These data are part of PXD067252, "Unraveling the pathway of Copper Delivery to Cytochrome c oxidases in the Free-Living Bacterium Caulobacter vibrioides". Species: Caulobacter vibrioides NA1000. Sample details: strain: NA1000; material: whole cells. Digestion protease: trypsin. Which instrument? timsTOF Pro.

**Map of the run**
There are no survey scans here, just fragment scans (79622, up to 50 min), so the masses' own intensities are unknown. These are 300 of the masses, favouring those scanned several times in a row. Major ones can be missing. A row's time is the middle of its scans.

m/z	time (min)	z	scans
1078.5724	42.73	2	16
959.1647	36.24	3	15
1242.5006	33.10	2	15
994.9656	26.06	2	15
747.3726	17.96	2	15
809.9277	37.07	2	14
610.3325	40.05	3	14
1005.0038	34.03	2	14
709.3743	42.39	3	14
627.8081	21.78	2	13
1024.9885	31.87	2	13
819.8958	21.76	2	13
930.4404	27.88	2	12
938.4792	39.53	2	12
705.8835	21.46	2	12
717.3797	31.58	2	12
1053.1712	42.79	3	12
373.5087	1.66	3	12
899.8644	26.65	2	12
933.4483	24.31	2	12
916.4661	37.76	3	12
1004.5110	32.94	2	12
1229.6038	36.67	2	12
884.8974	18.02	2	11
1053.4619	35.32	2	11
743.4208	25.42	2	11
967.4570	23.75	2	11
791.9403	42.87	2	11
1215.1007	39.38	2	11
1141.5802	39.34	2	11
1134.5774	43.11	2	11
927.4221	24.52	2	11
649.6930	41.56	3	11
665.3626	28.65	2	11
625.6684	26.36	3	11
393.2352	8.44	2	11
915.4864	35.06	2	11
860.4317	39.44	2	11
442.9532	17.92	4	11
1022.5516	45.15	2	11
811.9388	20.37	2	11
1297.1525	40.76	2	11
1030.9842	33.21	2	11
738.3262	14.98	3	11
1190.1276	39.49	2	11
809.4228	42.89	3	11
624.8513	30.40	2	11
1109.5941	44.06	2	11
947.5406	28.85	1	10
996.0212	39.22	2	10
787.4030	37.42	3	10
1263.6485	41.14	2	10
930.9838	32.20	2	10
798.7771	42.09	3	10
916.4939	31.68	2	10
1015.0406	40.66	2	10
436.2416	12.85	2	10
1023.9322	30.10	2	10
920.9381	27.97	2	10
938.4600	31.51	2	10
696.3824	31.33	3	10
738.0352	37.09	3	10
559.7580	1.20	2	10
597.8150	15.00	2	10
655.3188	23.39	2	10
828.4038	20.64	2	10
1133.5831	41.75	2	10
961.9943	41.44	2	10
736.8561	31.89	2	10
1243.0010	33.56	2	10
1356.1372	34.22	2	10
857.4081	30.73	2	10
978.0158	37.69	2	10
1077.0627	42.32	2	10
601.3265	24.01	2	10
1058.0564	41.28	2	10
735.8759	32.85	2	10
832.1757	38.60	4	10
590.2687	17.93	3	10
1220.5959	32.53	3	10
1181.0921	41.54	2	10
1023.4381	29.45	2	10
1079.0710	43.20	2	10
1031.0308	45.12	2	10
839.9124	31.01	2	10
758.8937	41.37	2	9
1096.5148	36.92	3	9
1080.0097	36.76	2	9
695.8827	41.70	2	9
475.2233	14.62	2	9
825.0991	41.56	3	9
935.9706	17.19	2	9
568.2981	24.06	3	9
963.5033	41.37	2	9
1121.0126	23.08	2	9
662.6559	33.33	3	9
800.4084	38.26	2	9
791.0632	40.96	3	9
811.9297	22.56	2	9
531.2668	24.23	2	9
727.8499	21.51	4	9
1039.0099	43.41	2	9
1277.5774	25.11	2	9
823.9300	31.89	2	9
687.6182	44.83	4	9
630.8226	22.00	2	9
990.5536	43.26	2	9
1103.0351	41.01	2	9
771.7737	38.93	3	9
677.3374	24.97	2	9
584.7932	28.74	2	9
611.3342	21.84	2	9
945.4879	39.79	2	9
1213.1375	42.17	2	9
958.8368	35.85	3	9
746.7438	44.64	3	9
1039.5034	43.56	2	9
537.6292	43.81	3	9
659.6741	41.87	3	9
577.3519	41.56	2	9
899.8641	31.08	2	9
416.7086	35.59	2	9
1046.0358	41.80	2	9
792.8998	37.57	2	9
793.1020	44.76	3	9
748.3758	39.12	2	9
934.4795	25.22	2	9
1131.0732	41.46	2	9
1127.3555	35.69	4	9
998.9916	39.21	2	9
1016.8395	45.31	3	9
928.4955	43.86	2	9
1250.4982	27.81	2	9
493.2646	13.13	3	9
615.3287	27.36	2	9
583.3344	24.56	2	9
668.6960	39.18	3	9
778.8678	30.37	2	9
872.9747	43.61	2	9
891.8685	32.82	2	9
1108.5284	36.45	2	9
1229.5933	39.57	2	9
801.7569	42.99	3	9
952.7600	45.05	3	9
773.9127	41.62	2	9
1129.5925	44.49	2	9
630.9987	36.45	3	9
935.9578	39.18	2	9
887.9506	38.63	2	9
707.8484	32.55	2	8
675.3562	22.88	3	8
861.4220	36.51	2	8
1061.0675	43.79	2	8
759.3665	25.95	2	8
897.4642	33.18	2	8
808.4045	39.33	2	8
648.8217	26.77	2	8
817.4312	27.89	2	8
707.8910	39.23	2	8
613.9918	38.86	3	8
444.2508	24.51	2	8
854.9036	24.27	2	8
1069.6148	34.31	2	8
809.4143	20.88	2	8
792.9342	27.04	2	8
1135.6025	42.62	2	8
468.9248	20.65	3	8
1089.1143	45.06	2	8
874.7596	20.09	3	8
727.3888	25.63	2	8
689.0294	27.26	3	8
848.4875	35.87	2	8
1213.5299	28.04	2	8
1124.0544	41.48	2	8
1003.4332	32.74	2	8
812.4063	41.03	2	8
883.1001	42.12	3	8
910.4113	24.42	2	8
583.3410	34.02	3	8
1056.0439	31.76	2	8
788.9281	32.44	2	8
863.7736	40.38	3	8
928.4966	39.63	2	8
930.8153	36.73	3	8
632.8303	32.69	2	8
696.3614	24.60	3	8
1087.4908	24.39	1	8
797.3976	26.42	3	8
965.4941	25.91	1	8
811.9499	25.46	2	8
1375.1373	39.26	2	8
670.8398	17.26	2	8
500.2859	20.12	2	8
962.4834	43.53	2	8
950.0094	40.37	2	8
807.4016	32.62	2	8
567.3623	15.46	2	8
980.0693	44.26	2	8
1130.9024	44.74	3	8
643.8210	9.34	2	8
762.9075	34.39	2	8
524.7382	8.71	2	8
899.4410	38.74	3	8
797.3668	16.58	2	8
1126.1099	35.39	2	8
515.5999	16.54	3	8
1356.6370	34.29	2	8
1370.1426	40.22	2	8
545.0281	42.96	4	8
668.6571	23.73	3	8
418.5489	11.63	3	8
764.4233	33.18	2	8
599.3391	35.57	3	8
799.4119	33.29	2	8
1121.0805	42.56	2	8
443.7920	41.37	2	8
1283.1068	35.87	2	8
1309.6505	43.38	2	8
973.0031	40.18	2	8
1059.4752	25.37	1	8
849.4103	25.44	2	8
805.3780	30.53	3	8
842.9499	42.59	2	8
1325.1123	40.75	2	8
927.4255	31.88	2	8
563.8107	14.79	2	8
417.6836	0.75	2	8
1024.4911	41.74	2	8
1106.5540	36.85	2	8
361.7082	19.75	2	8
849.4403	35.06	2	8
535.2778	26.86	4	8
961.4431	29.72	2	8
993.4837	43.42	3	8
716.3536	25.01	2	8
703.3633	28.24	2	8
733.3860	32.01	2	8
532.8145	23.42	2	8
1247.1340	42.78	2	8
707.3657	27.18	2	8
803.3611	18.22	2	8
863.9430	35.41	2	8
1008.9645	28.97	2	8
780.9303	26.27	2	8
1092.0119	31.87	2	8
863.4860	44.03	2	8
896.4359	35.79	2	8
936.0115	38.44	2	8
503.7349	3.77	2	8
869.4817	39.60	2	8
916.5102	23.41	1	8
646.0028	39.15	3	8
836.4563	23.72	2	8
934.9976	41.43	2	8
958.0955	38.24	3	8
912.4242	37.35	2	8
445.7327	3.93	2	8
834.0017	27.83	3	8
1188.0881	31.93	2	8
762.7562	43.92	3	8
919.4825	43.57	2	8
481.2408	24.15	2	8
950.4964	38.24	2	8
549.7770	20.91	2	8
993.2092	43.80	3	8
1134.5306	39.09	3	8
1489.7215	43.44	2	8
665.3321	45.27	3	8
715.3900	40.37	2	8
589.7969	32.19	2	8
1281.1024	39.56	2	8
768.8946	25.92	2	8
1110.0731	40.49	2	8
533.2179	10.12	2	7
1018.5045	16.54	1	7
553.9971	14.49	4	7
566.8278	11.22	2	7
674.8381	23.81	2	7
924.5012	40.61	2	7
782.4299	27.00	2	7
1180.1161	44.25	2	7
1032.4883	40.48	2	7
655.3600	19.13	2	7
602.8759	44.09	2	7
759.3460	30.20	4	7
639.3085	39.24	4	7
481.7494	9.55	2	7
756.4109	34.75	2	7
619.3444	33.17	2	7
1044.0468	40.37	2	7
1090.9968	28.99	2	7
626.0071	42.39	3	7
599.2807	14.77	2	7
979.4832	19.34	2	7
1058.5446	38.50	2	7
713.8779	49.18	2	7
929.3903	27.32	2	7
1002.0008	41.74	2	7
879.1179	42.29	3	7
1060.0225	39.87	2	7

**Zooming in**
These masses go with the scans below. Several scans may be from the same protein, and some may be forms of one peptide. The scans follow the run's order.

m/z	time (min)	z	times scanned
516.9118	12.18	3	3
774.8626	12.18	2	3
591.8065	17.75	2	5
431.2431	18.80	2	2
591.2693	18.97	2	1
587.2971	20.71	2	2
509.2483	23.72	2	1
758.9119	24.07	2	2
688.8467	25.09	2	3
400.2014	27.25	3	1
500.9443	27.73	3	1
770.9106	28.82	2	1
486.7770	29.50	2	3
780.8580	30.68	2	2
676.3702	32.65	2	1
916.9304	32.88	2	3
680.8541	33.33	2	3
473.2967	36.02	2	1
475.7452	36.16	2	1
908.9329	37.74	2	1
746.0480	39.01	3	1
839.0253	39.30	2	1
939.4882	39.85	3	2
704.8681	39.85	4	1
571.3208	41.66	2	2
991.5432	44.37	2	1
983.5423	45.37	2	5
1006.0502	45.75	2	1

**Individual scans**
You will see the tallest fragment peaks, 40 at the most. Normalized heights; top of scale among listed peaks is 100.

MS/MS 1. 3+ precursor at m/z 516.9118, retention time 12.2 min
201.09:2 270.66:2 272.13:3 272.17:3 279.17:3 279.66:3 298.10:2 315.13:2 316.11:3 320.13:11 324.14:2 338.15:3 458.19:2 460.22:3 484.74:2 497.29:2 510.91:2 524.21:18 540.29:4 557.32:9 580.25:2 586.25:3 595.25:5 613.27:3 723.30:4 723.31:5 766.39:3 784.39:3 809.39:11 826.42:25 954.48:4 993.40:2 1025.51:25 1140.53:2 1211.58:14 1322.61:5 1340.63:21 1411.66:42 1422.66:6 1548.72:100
Proposed peptide: HAEADAQPGDERPR
Conf.: secure
Fragment matches: p = 1548.72 | y13 = 1411.66 | y9 = 1025.51 | y7 = 826.42 | y12 = 1340.63 | b5 = 524.21 | y11 = 1211.58 | b3-H2O = 320.13 | y7-NH3 = 809.39 | y4 = 557.32 | y12-H2O = 1322.61 | b6 = 595.25 | b7 = 723.31 | y8 = 954.48 | y4-NH3 = 540.29 | b3 = 338.15 | y4++ = 279.17 | y2 = 272.17 | internal AEA = 272.13 | y10 = 1140.53 | p-H2O+++ = 510.91 | internal DAQ = 315.13 | internal AE = 201.09

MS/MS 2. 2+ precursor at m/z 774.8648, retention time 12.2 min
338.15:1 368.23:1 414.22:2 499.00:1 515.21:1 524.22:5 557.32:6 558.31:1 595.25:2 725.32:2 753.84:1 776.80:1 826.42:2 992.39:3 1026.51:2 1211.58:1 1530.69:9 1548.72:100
The same neutral mass as scan 1, in a different charge state and at about the same time. The peaks in common include scan 1's b3, b5, b6, y4, y7 and y11.
Proposed peptide: HAEADAQPGDERPR
Conf.: probable
Fragment matches: p = 1548.72 | y4 = 557.32 | b5 = 524.22 | b10 = 992.39 | b6 = 595.25 | y7 = 826.42 | b3 = 338.15 | y11 = 1211.58

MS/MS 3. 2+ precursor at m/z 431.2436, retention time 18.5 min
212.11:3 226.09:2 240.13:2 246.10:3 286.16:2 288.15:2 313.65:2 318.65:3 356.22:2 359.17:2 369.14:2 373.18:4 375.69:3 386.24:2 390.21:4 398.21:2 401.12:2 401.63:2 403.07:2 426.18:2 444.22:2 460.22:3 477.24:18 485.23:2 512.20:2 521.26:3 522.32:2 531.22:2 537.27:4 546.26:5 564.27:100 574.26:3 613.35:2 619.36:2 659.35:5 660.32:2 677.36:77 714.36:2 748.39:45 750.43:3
Proposed peptide: LALSSQSR
Conf.: secure
Fragment matches: y5 = 564.27 | y6 = 677.36 | y7 = 748.39 | y4 = 477.24 | y6-H2O = 659.35 | y5-H2O = 546.26 | y3 = 390.21 | y3-NH3 = 373.18 | y4-NH3 = 460.22 | internal LSS = 288.15

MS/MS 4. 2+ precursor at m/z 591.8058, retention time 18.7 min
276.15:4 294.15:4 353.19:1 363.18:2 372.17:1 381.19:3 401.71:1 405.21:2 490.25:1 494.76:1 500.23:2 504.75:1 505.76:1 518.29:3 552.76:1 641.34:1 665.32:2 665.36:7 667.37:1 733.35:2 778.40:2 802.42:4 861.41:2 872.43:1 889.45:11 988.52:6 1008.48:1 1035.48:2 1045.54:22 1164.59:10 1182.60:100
Proposed peptide: HGVSHFITER
Conf.: secure
Fragment matches: p = 1182.60 | y9 = 1045.54 | y7 = 889.45 | y5 = 665.36 | y8 = 988.52 | y6 = 802.42 | b3-H2O = 276.15 | b3 = 294.15 | y4 = 518.29 | b4 = 381.19 | b4-H2O = 363.18 | b6 = 665.32 | b7 = 778.40 | y3 = 405.21 | b5-H2O = 500.23 | y8++ = 494.76 | internal SHF = 372.17 | y7-NH3 = 872.43 | y6++ = 401.71 | a4 = 353.19 | b9 = 1008.48 | b9++ = 504.75

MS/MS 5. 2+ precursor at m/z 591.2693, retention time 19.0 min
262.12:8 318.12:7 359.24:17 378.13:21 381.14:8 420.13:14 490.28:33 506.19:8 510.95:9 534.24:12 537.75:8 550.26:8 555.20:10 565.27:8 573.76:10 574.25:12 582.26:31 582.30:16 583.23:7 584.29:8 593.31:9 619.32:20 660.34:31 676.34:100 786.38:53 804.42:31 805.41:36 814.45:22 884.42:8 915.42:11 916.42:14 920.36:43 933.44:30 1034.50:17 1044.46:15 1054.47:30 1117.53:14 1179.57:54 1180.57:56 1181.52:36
Proposed peptide: M(ox)TEQGEMIAR
Conf.: secure
Fragment matches: y6 = 676.34 | y7-H2O = 786.38 | p = 1181.52 | y4 = 490.28 | y7 = 804.42 | p-H2O++ = 582.26 | y8 = 933.44 | b3 = 378.13 | y5 = 619.32 | y9 = 1034.50 | y3 = 359.24 | y8-NH3 = 916.42 | b4 = 506.19

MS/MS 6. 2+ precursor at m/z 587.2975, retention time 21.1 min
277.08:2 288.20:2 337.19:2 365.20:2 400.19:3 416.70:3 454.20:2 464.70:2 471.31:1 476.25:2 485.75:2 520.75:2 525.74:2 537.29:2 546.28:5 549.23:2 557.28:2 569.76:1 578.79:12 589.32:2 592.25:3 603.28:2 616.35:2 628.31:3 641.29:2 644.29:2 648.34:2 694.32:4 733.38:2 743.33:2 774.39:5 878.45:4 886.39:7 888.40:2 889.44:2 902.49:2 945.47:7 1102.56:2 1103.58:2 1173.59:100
Proposed peptide: RAGDIDEELR
Conf.: probable
Fragment matches: p = 1173.59 | p-NH3++ = 578.79 | b8 = 886.39 | y4 = 546.28 | y6 = 774.39 | b6 = 628.31 | b4 = 400.19 | y2 = 288.20 | y5-NH3 = 644.29 | y7 = 889.44

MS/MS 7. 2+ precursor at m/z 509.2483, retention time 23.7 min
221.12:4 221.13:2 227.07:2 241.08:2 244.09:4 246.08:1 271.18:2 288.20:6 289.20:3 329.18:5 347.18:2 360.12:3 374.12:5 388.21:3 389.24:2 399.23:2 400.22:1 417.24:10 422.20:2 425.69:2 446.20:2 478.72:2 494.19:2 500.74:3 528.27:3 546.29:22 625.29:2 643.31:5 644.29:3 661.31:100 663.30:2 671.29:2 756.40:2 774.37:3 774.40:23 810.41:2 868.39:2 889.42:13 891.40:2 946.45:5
Compared with scan 6, the neutral mass is about 156.10 Da lighter. Recurring here: that scan's y2, y4, y6 and y7. Moved by the same mass: scan 6's b4 to 244.09 (b3 here).
Proposed peptide: AGDIDEELR
Conf.: secure
Fragment matches: y5 = 661.31 | y6 = 774.40 | y4 = 546.29 | y7 = 889.42 | y3 = 417.24 | y2 = 288.20 | y5-H2O = 643.31 | internal DEE = 374.12 | y8 = 946.45 | b3 = 244.09 | y5-NH3 = 644.29 | p-NH3++ = 500.74 | y4-H2O = 528.27 | y3-H2O = 399.23 | y2-NH3 = 271.18 | y6-H2O = 756.40 | y3-NH3 = 400.22

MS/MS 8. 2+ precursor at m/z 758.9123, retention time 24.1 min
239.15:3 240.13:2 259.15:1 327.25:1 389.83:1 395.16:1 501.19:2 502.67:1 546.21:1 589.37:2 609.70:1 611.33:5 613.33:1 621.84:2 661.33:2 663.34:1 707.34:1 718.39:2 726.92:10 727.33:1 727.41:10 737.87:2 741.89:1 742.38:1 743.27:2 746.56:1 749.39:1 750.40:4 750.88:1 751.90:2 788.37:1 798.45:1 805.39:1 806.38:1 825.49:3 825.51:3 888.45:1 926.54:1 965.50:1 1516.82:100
Proposed peptide: VRPVM(ox)IITSNNEK
Conf.: probable
Fragment matches: p = 1516.82 | p-NH3++ = 750.40 | b7 = 825.49 | b2-NH3 = 239.15 | y7-NH3 = 788.37 | b8 = 926.54 | y7 = 805.39

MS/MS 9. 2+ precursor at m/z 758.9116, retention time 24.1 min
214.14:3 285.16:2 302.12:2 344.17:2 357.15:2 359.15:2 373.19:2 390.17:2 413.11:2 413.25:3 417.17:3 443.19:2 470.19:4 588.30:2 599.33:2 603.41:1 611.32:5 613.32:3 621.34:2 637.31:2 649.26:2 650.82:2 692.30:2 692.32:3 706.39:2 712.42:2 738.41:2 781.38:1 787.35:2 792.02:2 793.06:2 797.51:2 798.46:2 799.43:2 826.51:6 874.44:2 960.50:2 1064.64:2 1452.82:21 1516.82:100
Proposed peptide: VRPVM(ox)IITSNNEK
Conf.: probable
Fragment matches: p = 1516.82 | y6 = 692.32 | b7++ = 413.25 | b5 = 599.33 | b6 = 712.42 | b11++ = 621.34

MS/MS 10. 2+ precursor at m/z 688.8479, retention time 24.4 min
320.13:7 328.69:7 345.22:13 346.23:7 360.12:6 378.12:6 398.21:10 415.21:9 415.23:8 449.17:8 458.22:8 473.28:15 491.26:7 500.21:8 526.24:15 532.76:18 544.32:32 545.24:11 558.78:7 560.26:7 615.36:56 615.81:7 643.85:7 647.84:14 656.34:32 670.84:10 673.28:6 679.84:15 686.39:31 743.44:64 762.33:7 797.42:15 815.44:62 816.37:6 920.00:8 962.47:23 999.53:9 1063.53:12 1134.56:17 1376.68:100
Proposed peptide: ELATM(ox)EAAAQAVR
Conf.: secure
Fragment matches: p = 1376.68 | y8 = 815.44 | y6 = 615.36 | y5 = 544.32 | y7 = 686.39 | y9 = 962.47 | y11 = 1134.56 | p-H2O++ = 679.84 | y4 = 473.28 | y8-H2O = 797.42 | y3 = 345.22 | y10 = 1063.53 | b4 = 415.21 | internal ATM(ox)E = 449.17 | y11-H2O++ = 558.78 | b7 = 762.33 | internal ATM(ox) = 320.13 | y12-NH3++ = 615.81 | b6-H2O = 673.28

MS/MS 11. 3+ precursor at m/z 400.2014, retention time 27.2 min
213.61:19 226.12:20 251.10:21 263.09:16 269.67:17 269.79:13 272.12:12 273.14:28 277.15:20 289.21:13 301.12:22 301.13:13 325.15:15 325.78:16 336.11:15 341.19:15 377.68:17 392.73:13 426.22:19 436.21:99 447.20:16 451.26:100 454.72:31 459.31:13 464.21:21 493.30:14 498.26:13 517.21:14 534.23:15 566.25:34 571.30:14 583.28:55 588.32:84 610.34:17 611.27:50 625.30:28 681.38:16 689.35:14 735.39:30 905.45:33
Proposed peptide: RC(cam)FFHYIR
Conf.: probable
Fragment matches: y3 = 451.26 | a3 = 436.21 | y4 = 588.32 | a4 = 583.28 | b4 = 611.27 | y5 = 735.39 | b3 = 464.21 | internal YI = 277.15 | b6-H2O++ = 447.20 | y4-NH3 = 571.30

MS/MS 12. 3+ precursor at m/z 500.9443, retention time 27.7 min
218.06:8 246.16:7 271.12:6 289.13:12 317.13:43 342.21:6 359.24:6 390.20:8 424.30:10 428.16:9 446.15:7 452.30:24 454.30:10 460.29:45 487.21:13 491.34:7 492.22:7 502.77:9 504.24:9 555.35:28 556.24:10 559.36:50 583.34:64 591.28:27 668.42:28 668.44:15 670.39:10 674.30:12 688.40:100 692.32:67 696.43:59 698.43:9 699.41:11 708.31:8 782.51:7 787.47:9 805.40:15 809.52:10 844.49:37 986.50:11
Compared with scan 9, the neutral mass is about 16.00 Da lighter. Shared peaks include scan 9's y6. Moved by the same mass: scan 9's b5 to 583.34, b6 to 696.43.
Proposed peptide: VRPVMIITSNNEK
Conf.: secure
Fragment matches: y6 = 692.32 | b5 = 583.34 | b6 = 696.43 | a5 = 555.35 | y5 = 591.28 | b4 = 452.30 | y7 = 805.40 | y4-NH3 = 487.21 | y6-H2O = 674.30 | b7 = 809.52 | a4 = 424.30 | y4 = 504.24 | y3 = 390.20

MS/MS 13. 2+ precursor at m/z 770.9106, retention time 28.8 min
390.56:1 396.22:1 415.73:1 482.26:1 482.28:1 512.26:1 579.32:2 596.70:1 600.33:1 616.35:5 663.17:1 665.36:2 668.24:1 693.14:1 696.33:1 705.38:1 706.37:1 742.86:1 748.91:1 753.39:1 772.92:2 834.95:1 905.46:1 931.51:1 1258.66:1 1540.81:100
Proposed peptide: NPALSIDVDRPTSR
Conf.: probable
Fragment matches: p = 1540.81 | y5 = 616.35 | y12++ = 665.36 | b6-NH3 = 579.32 | b4 = 396.22 | y7++ = 415.73 | y13-NH3++ = 705.38 | y11 = 1258.66

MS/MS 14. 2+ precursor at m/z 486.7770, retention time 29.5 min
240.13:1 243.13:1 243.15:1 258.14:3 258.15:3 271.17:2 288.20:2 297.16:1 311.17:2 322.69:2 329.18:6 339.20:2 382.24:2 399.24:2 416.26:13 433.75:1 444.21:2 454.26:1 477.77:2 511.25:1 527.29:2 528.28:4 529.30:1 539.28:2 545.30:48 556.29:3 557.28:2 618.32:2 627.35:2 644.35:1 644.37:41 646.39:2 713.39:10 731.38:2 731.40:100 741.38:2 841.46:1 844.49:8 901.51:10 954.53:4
Proposed peptide: AGLSVEQLR
Conf.: secure
Fragment matches: y6 = 731.40 | y4 = 545.30 | y5 = 644.37 | y3 = 416.26 | y6-H2O = 713.39 | y8 = 901.51 | y7 = 844.49 | b4 = 329.18 | y4-NH3 = 528.28 | b4-H2O = 311.17 | y5++ = 322.69 | p-H2O++ = 477.77 | y4-H2O = 527.29 | internal SVEQ = 444.21 | y2-NH3 = 271.17 | y3-NH3 = 399.24 | y5-NH3 = 627.35 | y2 = 288.20

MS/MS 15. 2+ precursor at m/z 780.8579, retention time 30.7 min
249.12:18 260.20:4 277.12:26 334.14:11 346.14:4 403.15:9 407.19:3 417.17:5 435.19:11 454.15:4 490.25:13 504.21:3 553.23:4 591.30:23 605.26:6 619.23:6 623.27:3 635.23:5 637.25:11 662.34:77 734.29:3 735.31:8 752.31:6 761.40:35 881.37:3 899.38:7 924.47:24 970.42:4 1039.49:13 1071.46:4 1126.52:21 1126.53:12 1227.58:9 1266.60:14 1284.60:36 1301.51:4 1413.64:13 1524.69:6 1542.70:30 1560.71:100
Proposed peptide: FEGTSDYVATDDLK
Conf.: secure
Fragment matches: p = 1560.71 | y6 = 662.34 | y12 = 1284.60 | y7 = 761.40 | b2 = 277.12 | y8 = 924.47 | y5 = 591.30 | a2 = 249.12 | y12-H2O = 1266.60 | y13 = 1413.64 | y4 = 490.25 | y9 = 1039.49 | y10 = 1126.53 | b4 = 435.19 | b3 = 334.14 | b6 = 637.25 | y11 = 1227.58 | internal ATDD = 403.15 | b8 = 899.38 | b6-H2O = 619.23 | b4-H2O = 417.17 | b9 = 970.42 | y2 = 260.20 | b12 = 1301.51 | b10 = 1071.46 | a4 = 407.19 | b5-H2O = 504.21 | b8-H2O = 881.37

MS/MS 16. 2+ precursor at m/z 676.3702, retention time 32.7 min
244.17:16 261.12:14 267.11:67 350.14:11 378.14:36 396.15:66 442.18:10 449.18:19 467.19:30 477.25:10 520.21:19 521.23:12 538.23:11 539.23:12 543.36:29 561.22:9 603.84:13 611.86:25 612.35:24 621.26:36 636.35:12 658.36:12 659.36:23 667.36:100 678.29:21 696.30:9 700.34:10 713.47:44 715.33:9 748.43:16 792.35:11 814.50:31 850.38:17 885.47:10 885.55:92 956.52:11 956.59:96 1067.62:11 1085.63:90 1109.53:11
Proposed peptide: EHEAATGLALAIR
Conf.: secure
Fragment matches: p-H2O++ = 667.36 | y10 = 956.59 | y9 = 885.55 | y11 = 1085.63 | b2 = 267.11 | b3 = 396.15 | y7 = 713.47 | b3-H2O = 378.14 | b6-H2O = 621.26 | y8 = 814.50 | b4 = 467.19 | y5 = 543.36 | y12++ = 611.86 | b7-H2O = 678.29 | b4-H2O = 449.18 | b5-H2O = 520.21 | b5 = 538.23 | y11-H2O = 1067.62 | b7 = 696.30

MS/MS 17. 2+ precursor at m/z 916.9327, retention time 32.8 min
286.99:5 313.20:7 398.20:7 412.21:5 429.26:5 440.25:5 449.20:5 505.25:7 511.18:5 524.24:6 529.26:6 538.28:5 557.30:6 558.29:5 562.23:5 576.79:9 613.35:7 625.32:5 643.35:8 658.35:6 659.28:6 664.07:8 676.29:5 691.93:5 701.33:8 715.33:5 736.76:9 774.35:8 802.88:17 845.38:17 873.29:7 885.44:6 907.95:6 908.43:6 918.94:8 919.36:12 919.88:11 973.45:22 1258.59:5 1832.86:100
Proposed peptide: VEGAM(ox)TALAQSSFEGYR
Conf.: probable
Fragment matches: y8 = 973.45 | y7 = 845.38 | y15++ = 802.88 | y14++ = 774.35 | p-NH3++ = 908.43 | y4 = 524.24 | b7 = 676.29

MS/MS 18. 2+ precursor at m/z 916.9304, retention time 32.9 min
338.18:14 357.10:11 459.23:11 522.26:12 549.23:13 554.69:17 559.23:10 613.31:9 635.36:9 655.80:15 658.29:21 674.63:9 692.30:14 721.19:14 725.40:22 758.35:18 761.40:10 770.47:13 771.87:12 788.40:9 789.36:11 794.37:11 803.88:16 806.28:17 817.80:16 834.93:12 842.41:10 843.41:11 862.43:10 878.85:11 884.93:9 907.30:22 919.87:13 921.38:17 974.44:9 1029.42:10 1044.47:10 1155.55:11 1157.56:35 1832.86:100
Proposed peptide: VEGAM(ox)TALAQSSFEGYR
Conf.: probable
Fragment matches: p = 1832.86 | y10 = 1157.56 | b7-H2O = 658.29 | y6 = 758.35 | y2 = 338.18 | y15-NH3++ = 794.37 | y9 = 1044.47 | b9-H2O = 842.41 | p-CH4SO++ = 884.93

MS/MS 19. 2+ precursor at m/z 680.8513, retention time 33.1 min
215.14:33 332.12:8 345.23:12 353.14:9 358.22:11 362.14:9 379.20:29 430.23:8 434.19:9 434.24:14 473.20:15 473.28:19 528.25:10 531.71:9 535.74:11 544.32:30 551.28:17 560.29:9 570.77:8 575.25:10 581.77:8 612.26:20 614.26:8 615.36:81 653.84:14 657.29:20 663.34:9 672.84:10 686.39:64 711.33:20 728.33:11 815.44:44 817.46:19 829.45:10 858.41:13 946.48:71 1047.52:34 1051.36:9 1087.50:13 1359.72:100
Relative to scan 10, the neutral mass is about 15.99 Da lighter. Shared peaks include scan 10's y3, y4, y5, y6, y7 and y8. Shifted by that mass: that scan's y9 to 946.48, y10 to 1047.52.
Proposed peptide: ELATMEAAAQAVR
Conf.: secure
Fragment matches: y6 = 615.36 | y9 = 946.48 | y7 = 686.39 | y8 = 815.44 | y10 = 1047.52 | a2 = 215.14 | y5 = 544.32 | b6-H2O = 657.29 | y4 = 473.28 | y11-NH3++ = 551.28 | b11 = 1087.50 | y3 = 345.23 | b7-H2O = 728.33 | b5-H2O = 528.25

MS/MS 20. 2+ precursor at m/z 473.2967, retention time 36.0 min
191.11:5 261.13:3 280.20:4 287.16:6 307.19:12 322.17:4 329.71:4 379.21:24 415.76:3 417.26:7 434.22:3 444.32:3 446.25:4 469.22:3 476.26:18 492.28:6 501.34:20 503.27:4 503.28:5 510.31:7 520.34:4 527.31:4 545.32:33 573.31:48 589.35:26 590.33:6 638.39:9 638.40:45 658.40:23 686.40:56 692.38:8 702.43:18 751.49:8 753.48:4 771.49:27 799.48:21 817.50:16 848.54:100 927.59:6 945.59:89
Proposed peptide: PPLHGALLK
Conf.: secure
Fragment matches: y8 = 848.54 | p = 945.59 | b7 = 686.40 | b6 = 573.31 | y6 = 638.40 | a6 = 545.32 | a8 = 771.49 | internal PLHGAL = 589.35 | internal LHGA = 379.21 | a7 = 658.40 | b8 = 799.48 | y5 = 501.34 | y7 = 751.49 | b6++ = 287.16 | a3 = 280.20 | y4 = 444.32

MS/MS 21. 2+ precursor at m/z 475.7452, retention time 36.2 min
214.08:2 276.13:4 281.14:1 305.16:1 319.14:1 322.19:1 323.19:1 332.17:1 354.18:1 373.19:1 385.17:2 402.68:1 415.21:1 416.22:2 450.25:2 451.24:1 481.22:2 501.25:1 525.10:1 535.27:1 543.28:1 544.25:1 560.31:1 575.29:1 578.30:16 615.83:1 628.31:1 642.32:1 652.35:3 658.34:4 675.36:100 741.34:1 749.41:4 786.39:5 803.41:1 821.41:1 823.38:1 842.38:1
Proposed peptide: FQPQQFR
Conf.: secure
Fragment matches: y5 = 675.36 | y4 = 578.30 | y6-NH3 = 786.39 | b2 = 276.13 | y5-NH3 = 658.34 | y3 = 450.25 | y2 = 322.19 | internal QPQ = 354.18 | y2-NH3 = 305.16 | b3 = 373.19 | b4 = 501.25 | y6 = 803.41

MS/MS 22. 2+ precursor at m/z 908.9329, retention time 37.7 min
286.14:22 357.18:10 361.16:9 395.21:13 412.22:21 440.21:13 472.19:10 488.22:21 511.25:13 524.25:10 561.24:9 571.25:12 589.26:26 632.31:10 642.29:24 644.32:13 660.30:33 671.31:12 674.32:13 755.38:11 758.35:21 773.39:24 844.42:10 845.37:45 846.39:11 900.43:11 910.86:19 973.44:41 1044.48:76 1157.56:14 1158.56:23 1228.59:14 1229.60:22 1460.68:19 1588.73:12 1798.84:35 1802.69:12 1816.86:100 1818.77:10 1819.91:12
Compared with scan 18, the neutral mass is about 15.99 Da lighter. The peaks in common include scan 18's y6, y9 and y10.
Proposed peptide: VEGAMTALAQSSFEGYR
Conf.: secure
Fragment matches: p = 1816.86 | y9 = 1044.48 | y7 = 845.37 | y8 = 973.44 | b7 = 660.30 | b6 = 589.26 | b7-H2O = 642.29 | b8 = 773.39 | b3 = 286.14 | y6 = 758.35 | b5 = 488.22 | y13 = 1460.68 | y11 = 1228.59 | y10 = 1157.56 | y3 = 395.21 | b6-H2O = 571.25 | y15 = 1588.73 | y5 = 671.31 | p-NH3++ = 900.43 | b8-H2O = 755.38 | b9 = 844.42 | a7 = 632.31 | y4 = 524.25 | b4 = 357.18 | internal GAMT = 361.16

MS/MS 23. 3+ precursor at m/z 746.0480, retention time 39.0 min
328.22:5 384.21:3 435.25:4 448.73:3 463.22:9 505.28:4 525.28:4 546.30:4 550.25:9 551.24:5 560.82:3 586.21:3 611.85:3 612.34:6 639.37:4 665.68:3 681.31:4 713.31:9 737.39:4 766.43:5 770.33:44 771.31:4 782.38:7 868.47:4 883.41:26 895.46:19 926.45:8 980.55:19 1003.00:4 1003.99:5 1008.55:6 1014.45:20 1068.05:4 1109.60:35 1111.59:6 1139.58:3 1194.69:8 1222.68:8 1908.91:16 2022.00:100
Proposed peptide: TILGDRPVQEIMLGYSDSNK
Conf.: secure
Fragment matches: y18 = 2022.00 | y7 = 770.33 | b10 = 1109.60 | y8 = 883.41 | y9 = 1014.45 | b9 = 980.55 | y17 = 1908.91 | y5 = 550.25 | y4 = 463.22 | y6 = 713.31 | y16++ = 926.45 | a11 = 1194.69 | b11 = 1222.68 | y14-NH3++ = 782.38 | y18-NH3++ = 1003.00 | b10-H2O++ = 546.30 | y19++ = 1068.05 | b11++ = 611.85

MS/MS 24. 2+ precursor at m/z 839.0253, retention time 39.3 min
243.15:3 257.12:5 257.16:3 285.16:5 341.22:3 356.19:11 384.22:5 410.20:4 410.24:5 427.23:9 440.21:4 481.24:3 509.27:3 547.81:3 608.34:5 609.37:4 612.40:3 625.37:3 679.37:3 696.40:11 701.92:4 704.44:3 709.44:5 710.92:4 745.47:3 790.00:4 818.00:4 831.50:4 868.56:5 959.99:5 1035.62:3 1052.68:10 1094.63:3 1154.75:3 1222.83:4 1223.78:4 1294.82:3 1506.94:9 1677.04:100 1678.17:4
Proposed peptide: VAVNAAVALERPLLIK
Conf.: probable
Fragment matches: p = 1677.04 | b8 = 696.40 | internal AVNA = 356.19 | y9 = 1052.68 | y14 = 1506.94 | internal AVN = 285.16 | b4 = 384.22 | y7 = 868.56 | b7-NH3 = 608.34 | b7 = 625.37 | b6-NH3 = 509.27 | b11 = 1094.63 | b11++ = 547.81 | y14-NH3++ = 745.47 | b8-NH3 = 679.37 | y13++ = 704.44

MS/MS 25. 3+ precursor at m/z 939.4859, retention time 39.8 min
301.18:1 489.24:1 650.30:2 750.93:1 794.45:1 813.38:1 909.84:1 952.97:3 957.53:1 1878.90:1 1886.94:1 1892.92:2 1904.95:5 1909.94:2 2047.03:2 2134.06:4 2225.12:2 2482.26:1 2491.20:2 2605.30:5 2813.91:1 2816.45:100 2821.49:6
Proposed peptide: VLIDELSHQRPLVSPFTAYGEETSK
Conf.: probable
Fragment matches: p = 2816.45 | y19 = 2134.06 | y22 = 2491.20 | y18 = 2047.03 | y17-NH3 = 1892.92 | y17 = 1909.94 | y6 = 650.30 | b22 = 2482.26 | b14++ = 794.45 | y7 = 813.38 | b13++ = 750.93

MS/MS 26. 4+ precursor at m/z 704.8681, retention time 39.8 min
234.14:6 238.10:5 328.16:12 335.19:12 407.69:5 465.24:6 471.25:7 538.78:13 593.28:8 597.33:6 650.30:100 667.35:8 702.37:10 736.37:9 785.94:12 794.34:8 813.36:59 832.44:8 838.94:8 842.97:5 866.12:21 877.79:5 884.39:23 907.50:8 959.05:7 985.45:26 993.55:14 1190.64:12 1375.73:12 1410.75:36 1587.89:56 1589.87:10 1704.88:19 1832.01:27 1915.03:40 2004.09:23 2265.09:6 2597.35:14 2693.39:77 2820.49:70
Proposed peptide: VLIDELSHQRPLVSPFTAYGEETSK
Conf.: probable
Fragment matches: y6 = 650.30 | y7 = 813.36 | b14 = 1587.89 | b17-H2O = 1915.03 | b16 = 1832.01 | y9 = 985.45 | y8 = 884.39 | b18 = 2004.09 | b18-H2O++ = 993.55 | b14-NH3++ = 785.94 | y3 = 335.19 | y5 = 593.28 | b8 = 907.50 | y2 = 234.14 | b15++ = 842.97

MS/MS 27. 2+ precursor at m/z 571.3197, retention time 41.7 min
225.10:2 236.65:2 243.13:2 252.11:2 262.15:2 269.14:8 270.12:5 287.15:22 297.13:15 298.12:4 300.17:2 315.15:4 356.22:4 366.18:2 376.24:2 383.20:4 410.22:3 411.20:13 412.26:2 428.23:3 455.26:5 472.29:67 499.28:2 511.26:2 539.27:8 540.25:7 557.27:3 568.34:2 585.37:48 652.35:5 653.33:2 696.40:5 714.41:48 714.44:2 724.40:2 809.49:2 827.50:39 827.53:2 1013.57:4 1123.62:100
Proposed peptide: QWLELPLSR
Conf.: secure
Fragment matches: y4 = 472.29 | y6 = 714.41 | y5 = 585.37 | y7 = 827.50 | a2 = 287.15 | b2-H2O = 297.13 | b3-NH3 = 411.20 | b4-H2O = 539.27 | b4-NH3 = 540.25 | y6-H2O = 696.40 | y4-NH3 = 455.26 | b5-H2O = 652.35 | b2-NH3 = 298.12 | y8 = 1013.57 | internal LEL = 356.22 | b2 = 315.15 | b4 = 557.27 | b3 = 428.23 | b3-H2O = 410.22 | y5-NH3 = 568.34 | y4++ = 236.65 | b5-NH3 = 653.33 | y7-H2O = 809.49 | y2 = 262.15 | internal WL = 300.17

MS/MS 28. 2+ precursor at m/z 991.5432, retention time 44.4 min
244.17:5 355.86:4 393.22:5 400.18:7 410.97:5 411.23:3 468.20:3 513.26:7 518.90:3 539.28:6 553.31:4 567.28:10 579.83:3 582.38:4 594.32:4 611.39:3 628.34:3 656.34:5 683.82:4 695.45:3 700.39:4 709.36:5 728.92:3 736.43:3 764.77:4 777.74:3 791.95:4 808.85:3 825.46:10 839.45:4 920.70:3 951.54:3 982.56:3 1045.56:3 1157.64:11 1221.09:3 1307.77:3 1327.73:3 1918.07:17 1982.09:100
Proposed peptide: NLDGLAAAVLM(ox)ASERPIPK
Conf.: probable
Fragment matches: y10 = 1157.64 | b6-NH3 = 567.28 | b9 = 825.46 | b5 = 513.26 | b4 = 400.18 | b8-NH3 = 709.36 | y2 = 244.17 | y15++ = 791.95 | y12 = 1327.73

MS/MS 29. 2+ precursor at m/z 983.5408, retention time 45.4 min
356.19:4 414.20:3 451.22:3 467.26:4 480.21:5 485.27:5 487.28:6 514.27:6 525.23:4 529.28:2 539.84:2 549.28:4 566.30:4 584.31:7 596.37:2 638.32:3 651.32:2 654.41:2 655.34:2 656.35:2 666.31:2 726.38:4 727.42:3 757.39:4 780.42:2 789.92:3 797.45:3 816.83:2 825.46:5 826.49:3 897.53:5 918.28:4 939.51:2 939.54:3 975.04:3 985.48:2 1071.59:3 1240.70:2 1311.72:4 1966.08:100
Proposed peptide: NLDGLAAAVLMASERPIPK
Conf.: probable
Fragment matches: p = 1966.08 | b6 = 584.31 | b9 = 825.46 | y8 = 897.53 | b8 = 726.38 | b6-H2O = 566.30 | y12 = 1311.72 | b7-NH3 = 638.32 | y14++ = 727.42 | y7 = 826.49 | p-NH3++ = 975.04 | b7 = 655.34 | y11 = 1240.70

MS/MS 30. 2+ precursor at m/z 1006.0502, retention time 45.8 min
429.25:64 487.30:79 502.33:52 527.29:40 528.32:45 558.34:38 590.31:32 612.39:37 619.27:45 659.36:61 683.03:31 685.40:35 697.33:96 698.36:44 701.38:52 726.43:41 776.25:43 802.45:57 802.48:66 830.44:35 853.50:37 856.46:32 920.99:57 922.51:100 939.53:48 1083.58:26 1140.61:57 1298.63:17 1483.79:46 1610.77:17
Proposed peptide: VAPLFETIGDLENGPAVLR
Conf.: probable
Fragment matches: internal APLF = 429.25 | y11 = 1140.61 | y14 = 1483.79 | b5 = 528.32 | y7 = 726.43 | y6 = 612.39 | y10 = 1083.58

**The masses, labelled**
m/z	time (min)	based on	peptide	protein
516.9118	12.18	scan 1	HAEADAQPGDERPR	ppc
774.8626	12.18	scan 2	HAEADAQPGDERPR	ppc
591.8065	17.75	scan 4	HGVSHFITER	Succinate dehydrogenase hydrophobic membrane anchor subunit (A0A0H3CDM8)
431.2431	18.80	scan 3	LALSSQSR	ppc
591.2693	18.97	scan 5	M(ox)TEQGEMIAR	ppc
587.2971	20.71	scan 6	RAGDIDEELR	ppc
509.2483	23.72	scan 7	AGDIDEELR	ppc
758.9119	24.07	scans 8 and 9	VRPVM(ox)IITSNNEK	ATP-dependent protease subunit (A0A0H3C7K1)
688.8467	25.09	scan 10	ELATM(ox)EAAAQAVR	ppc
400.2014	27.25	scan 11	RC(cam)FFHYIR	ATP-dependent protease subunit (A0A0H3C7K1)
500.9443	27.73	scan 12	VRPVMIITSNNEK	ATP-dependent protease subunit (A0A0H3C7K1)
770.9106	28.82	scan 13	NPALSIDVDRPTSR	ppc
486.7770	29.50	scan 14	AGLSVEQLR	ppc
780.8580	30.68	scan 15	FEGTSDYVATDDLK	ATP-dependent protease subunit (A0A0H3C7K1)
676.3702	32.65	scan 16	EHEAATGLALAIR	ppc
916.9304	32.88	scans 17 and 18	VEGAM(ox)TALAQSSFEGYR	ppc
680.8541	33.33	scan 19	ELATMEAAAQAVR	ppc
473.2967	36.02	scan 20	PPLHGALLK	ATP-dependent protease subunit (A0A0H3C7K1)
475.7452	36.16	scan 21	FQPQQFR	Succinate dehydrogenase hydrophobic membrane anchor subunit (A0A0H3CDM8)
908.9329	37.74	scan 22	VEGAMTALAQSSFEGYR	ppc
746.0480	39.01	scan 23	TILGDRPVQEIMLGYSDSNK	ppc
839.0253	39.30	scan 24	VAVNAAVALERPLLIK	ATP-dependent protease subunit (A0A0H3C7K1)
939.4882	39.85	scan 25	VLIDELSHQRPLVSPFTAYGEETSK	ppc
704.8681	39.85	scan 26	VLIDELSHQRPLVSPFTAYGEETSK	ppc
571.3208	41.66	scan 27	QWLELPLSR	ppc
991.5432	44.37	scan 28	NLDGLAAAVLM(ox)ASERPIPK	ppc
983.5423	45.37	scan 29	NLDGLAAAVLMASERPIPK	ppc
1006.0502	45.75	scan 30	VAPLFETIGDLENGPAVLR	ppc

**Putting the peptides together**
- Scans 1, 2, 3, 5, 6, 7, 10, 13, 14, 16, 17, 18, 19, 22, 23, 25, 26, 27, 28, 29 and 30: 15 peptides of Phosphoenolpyruvate carboxylase (ppc, Q9A871). These scans cover residues 3-16, 103-116, 273-280, 448-485, 531-578, 642-651, 662-680, 685-701, 773-781, 832-844 and 882-891 of its 909 residues.
- Scans 4 and 21: 2 peptides of Succinate dehydrogenase hydrophobic membrane anchor subunit (CCNA_03643, A0A0H3CDM8). These scans cover residues 19-25 and 39-48 of its 151 residues.
- Scans 8, 9, 11, 12, 15, 20 and 24: 5 peptides of ATP-dependent protease subunit (CCNA_01522, A0A0H3C7K1). These scans cover residues 5-34, 152-164, 173-180 and 255-263 of its 289 residues.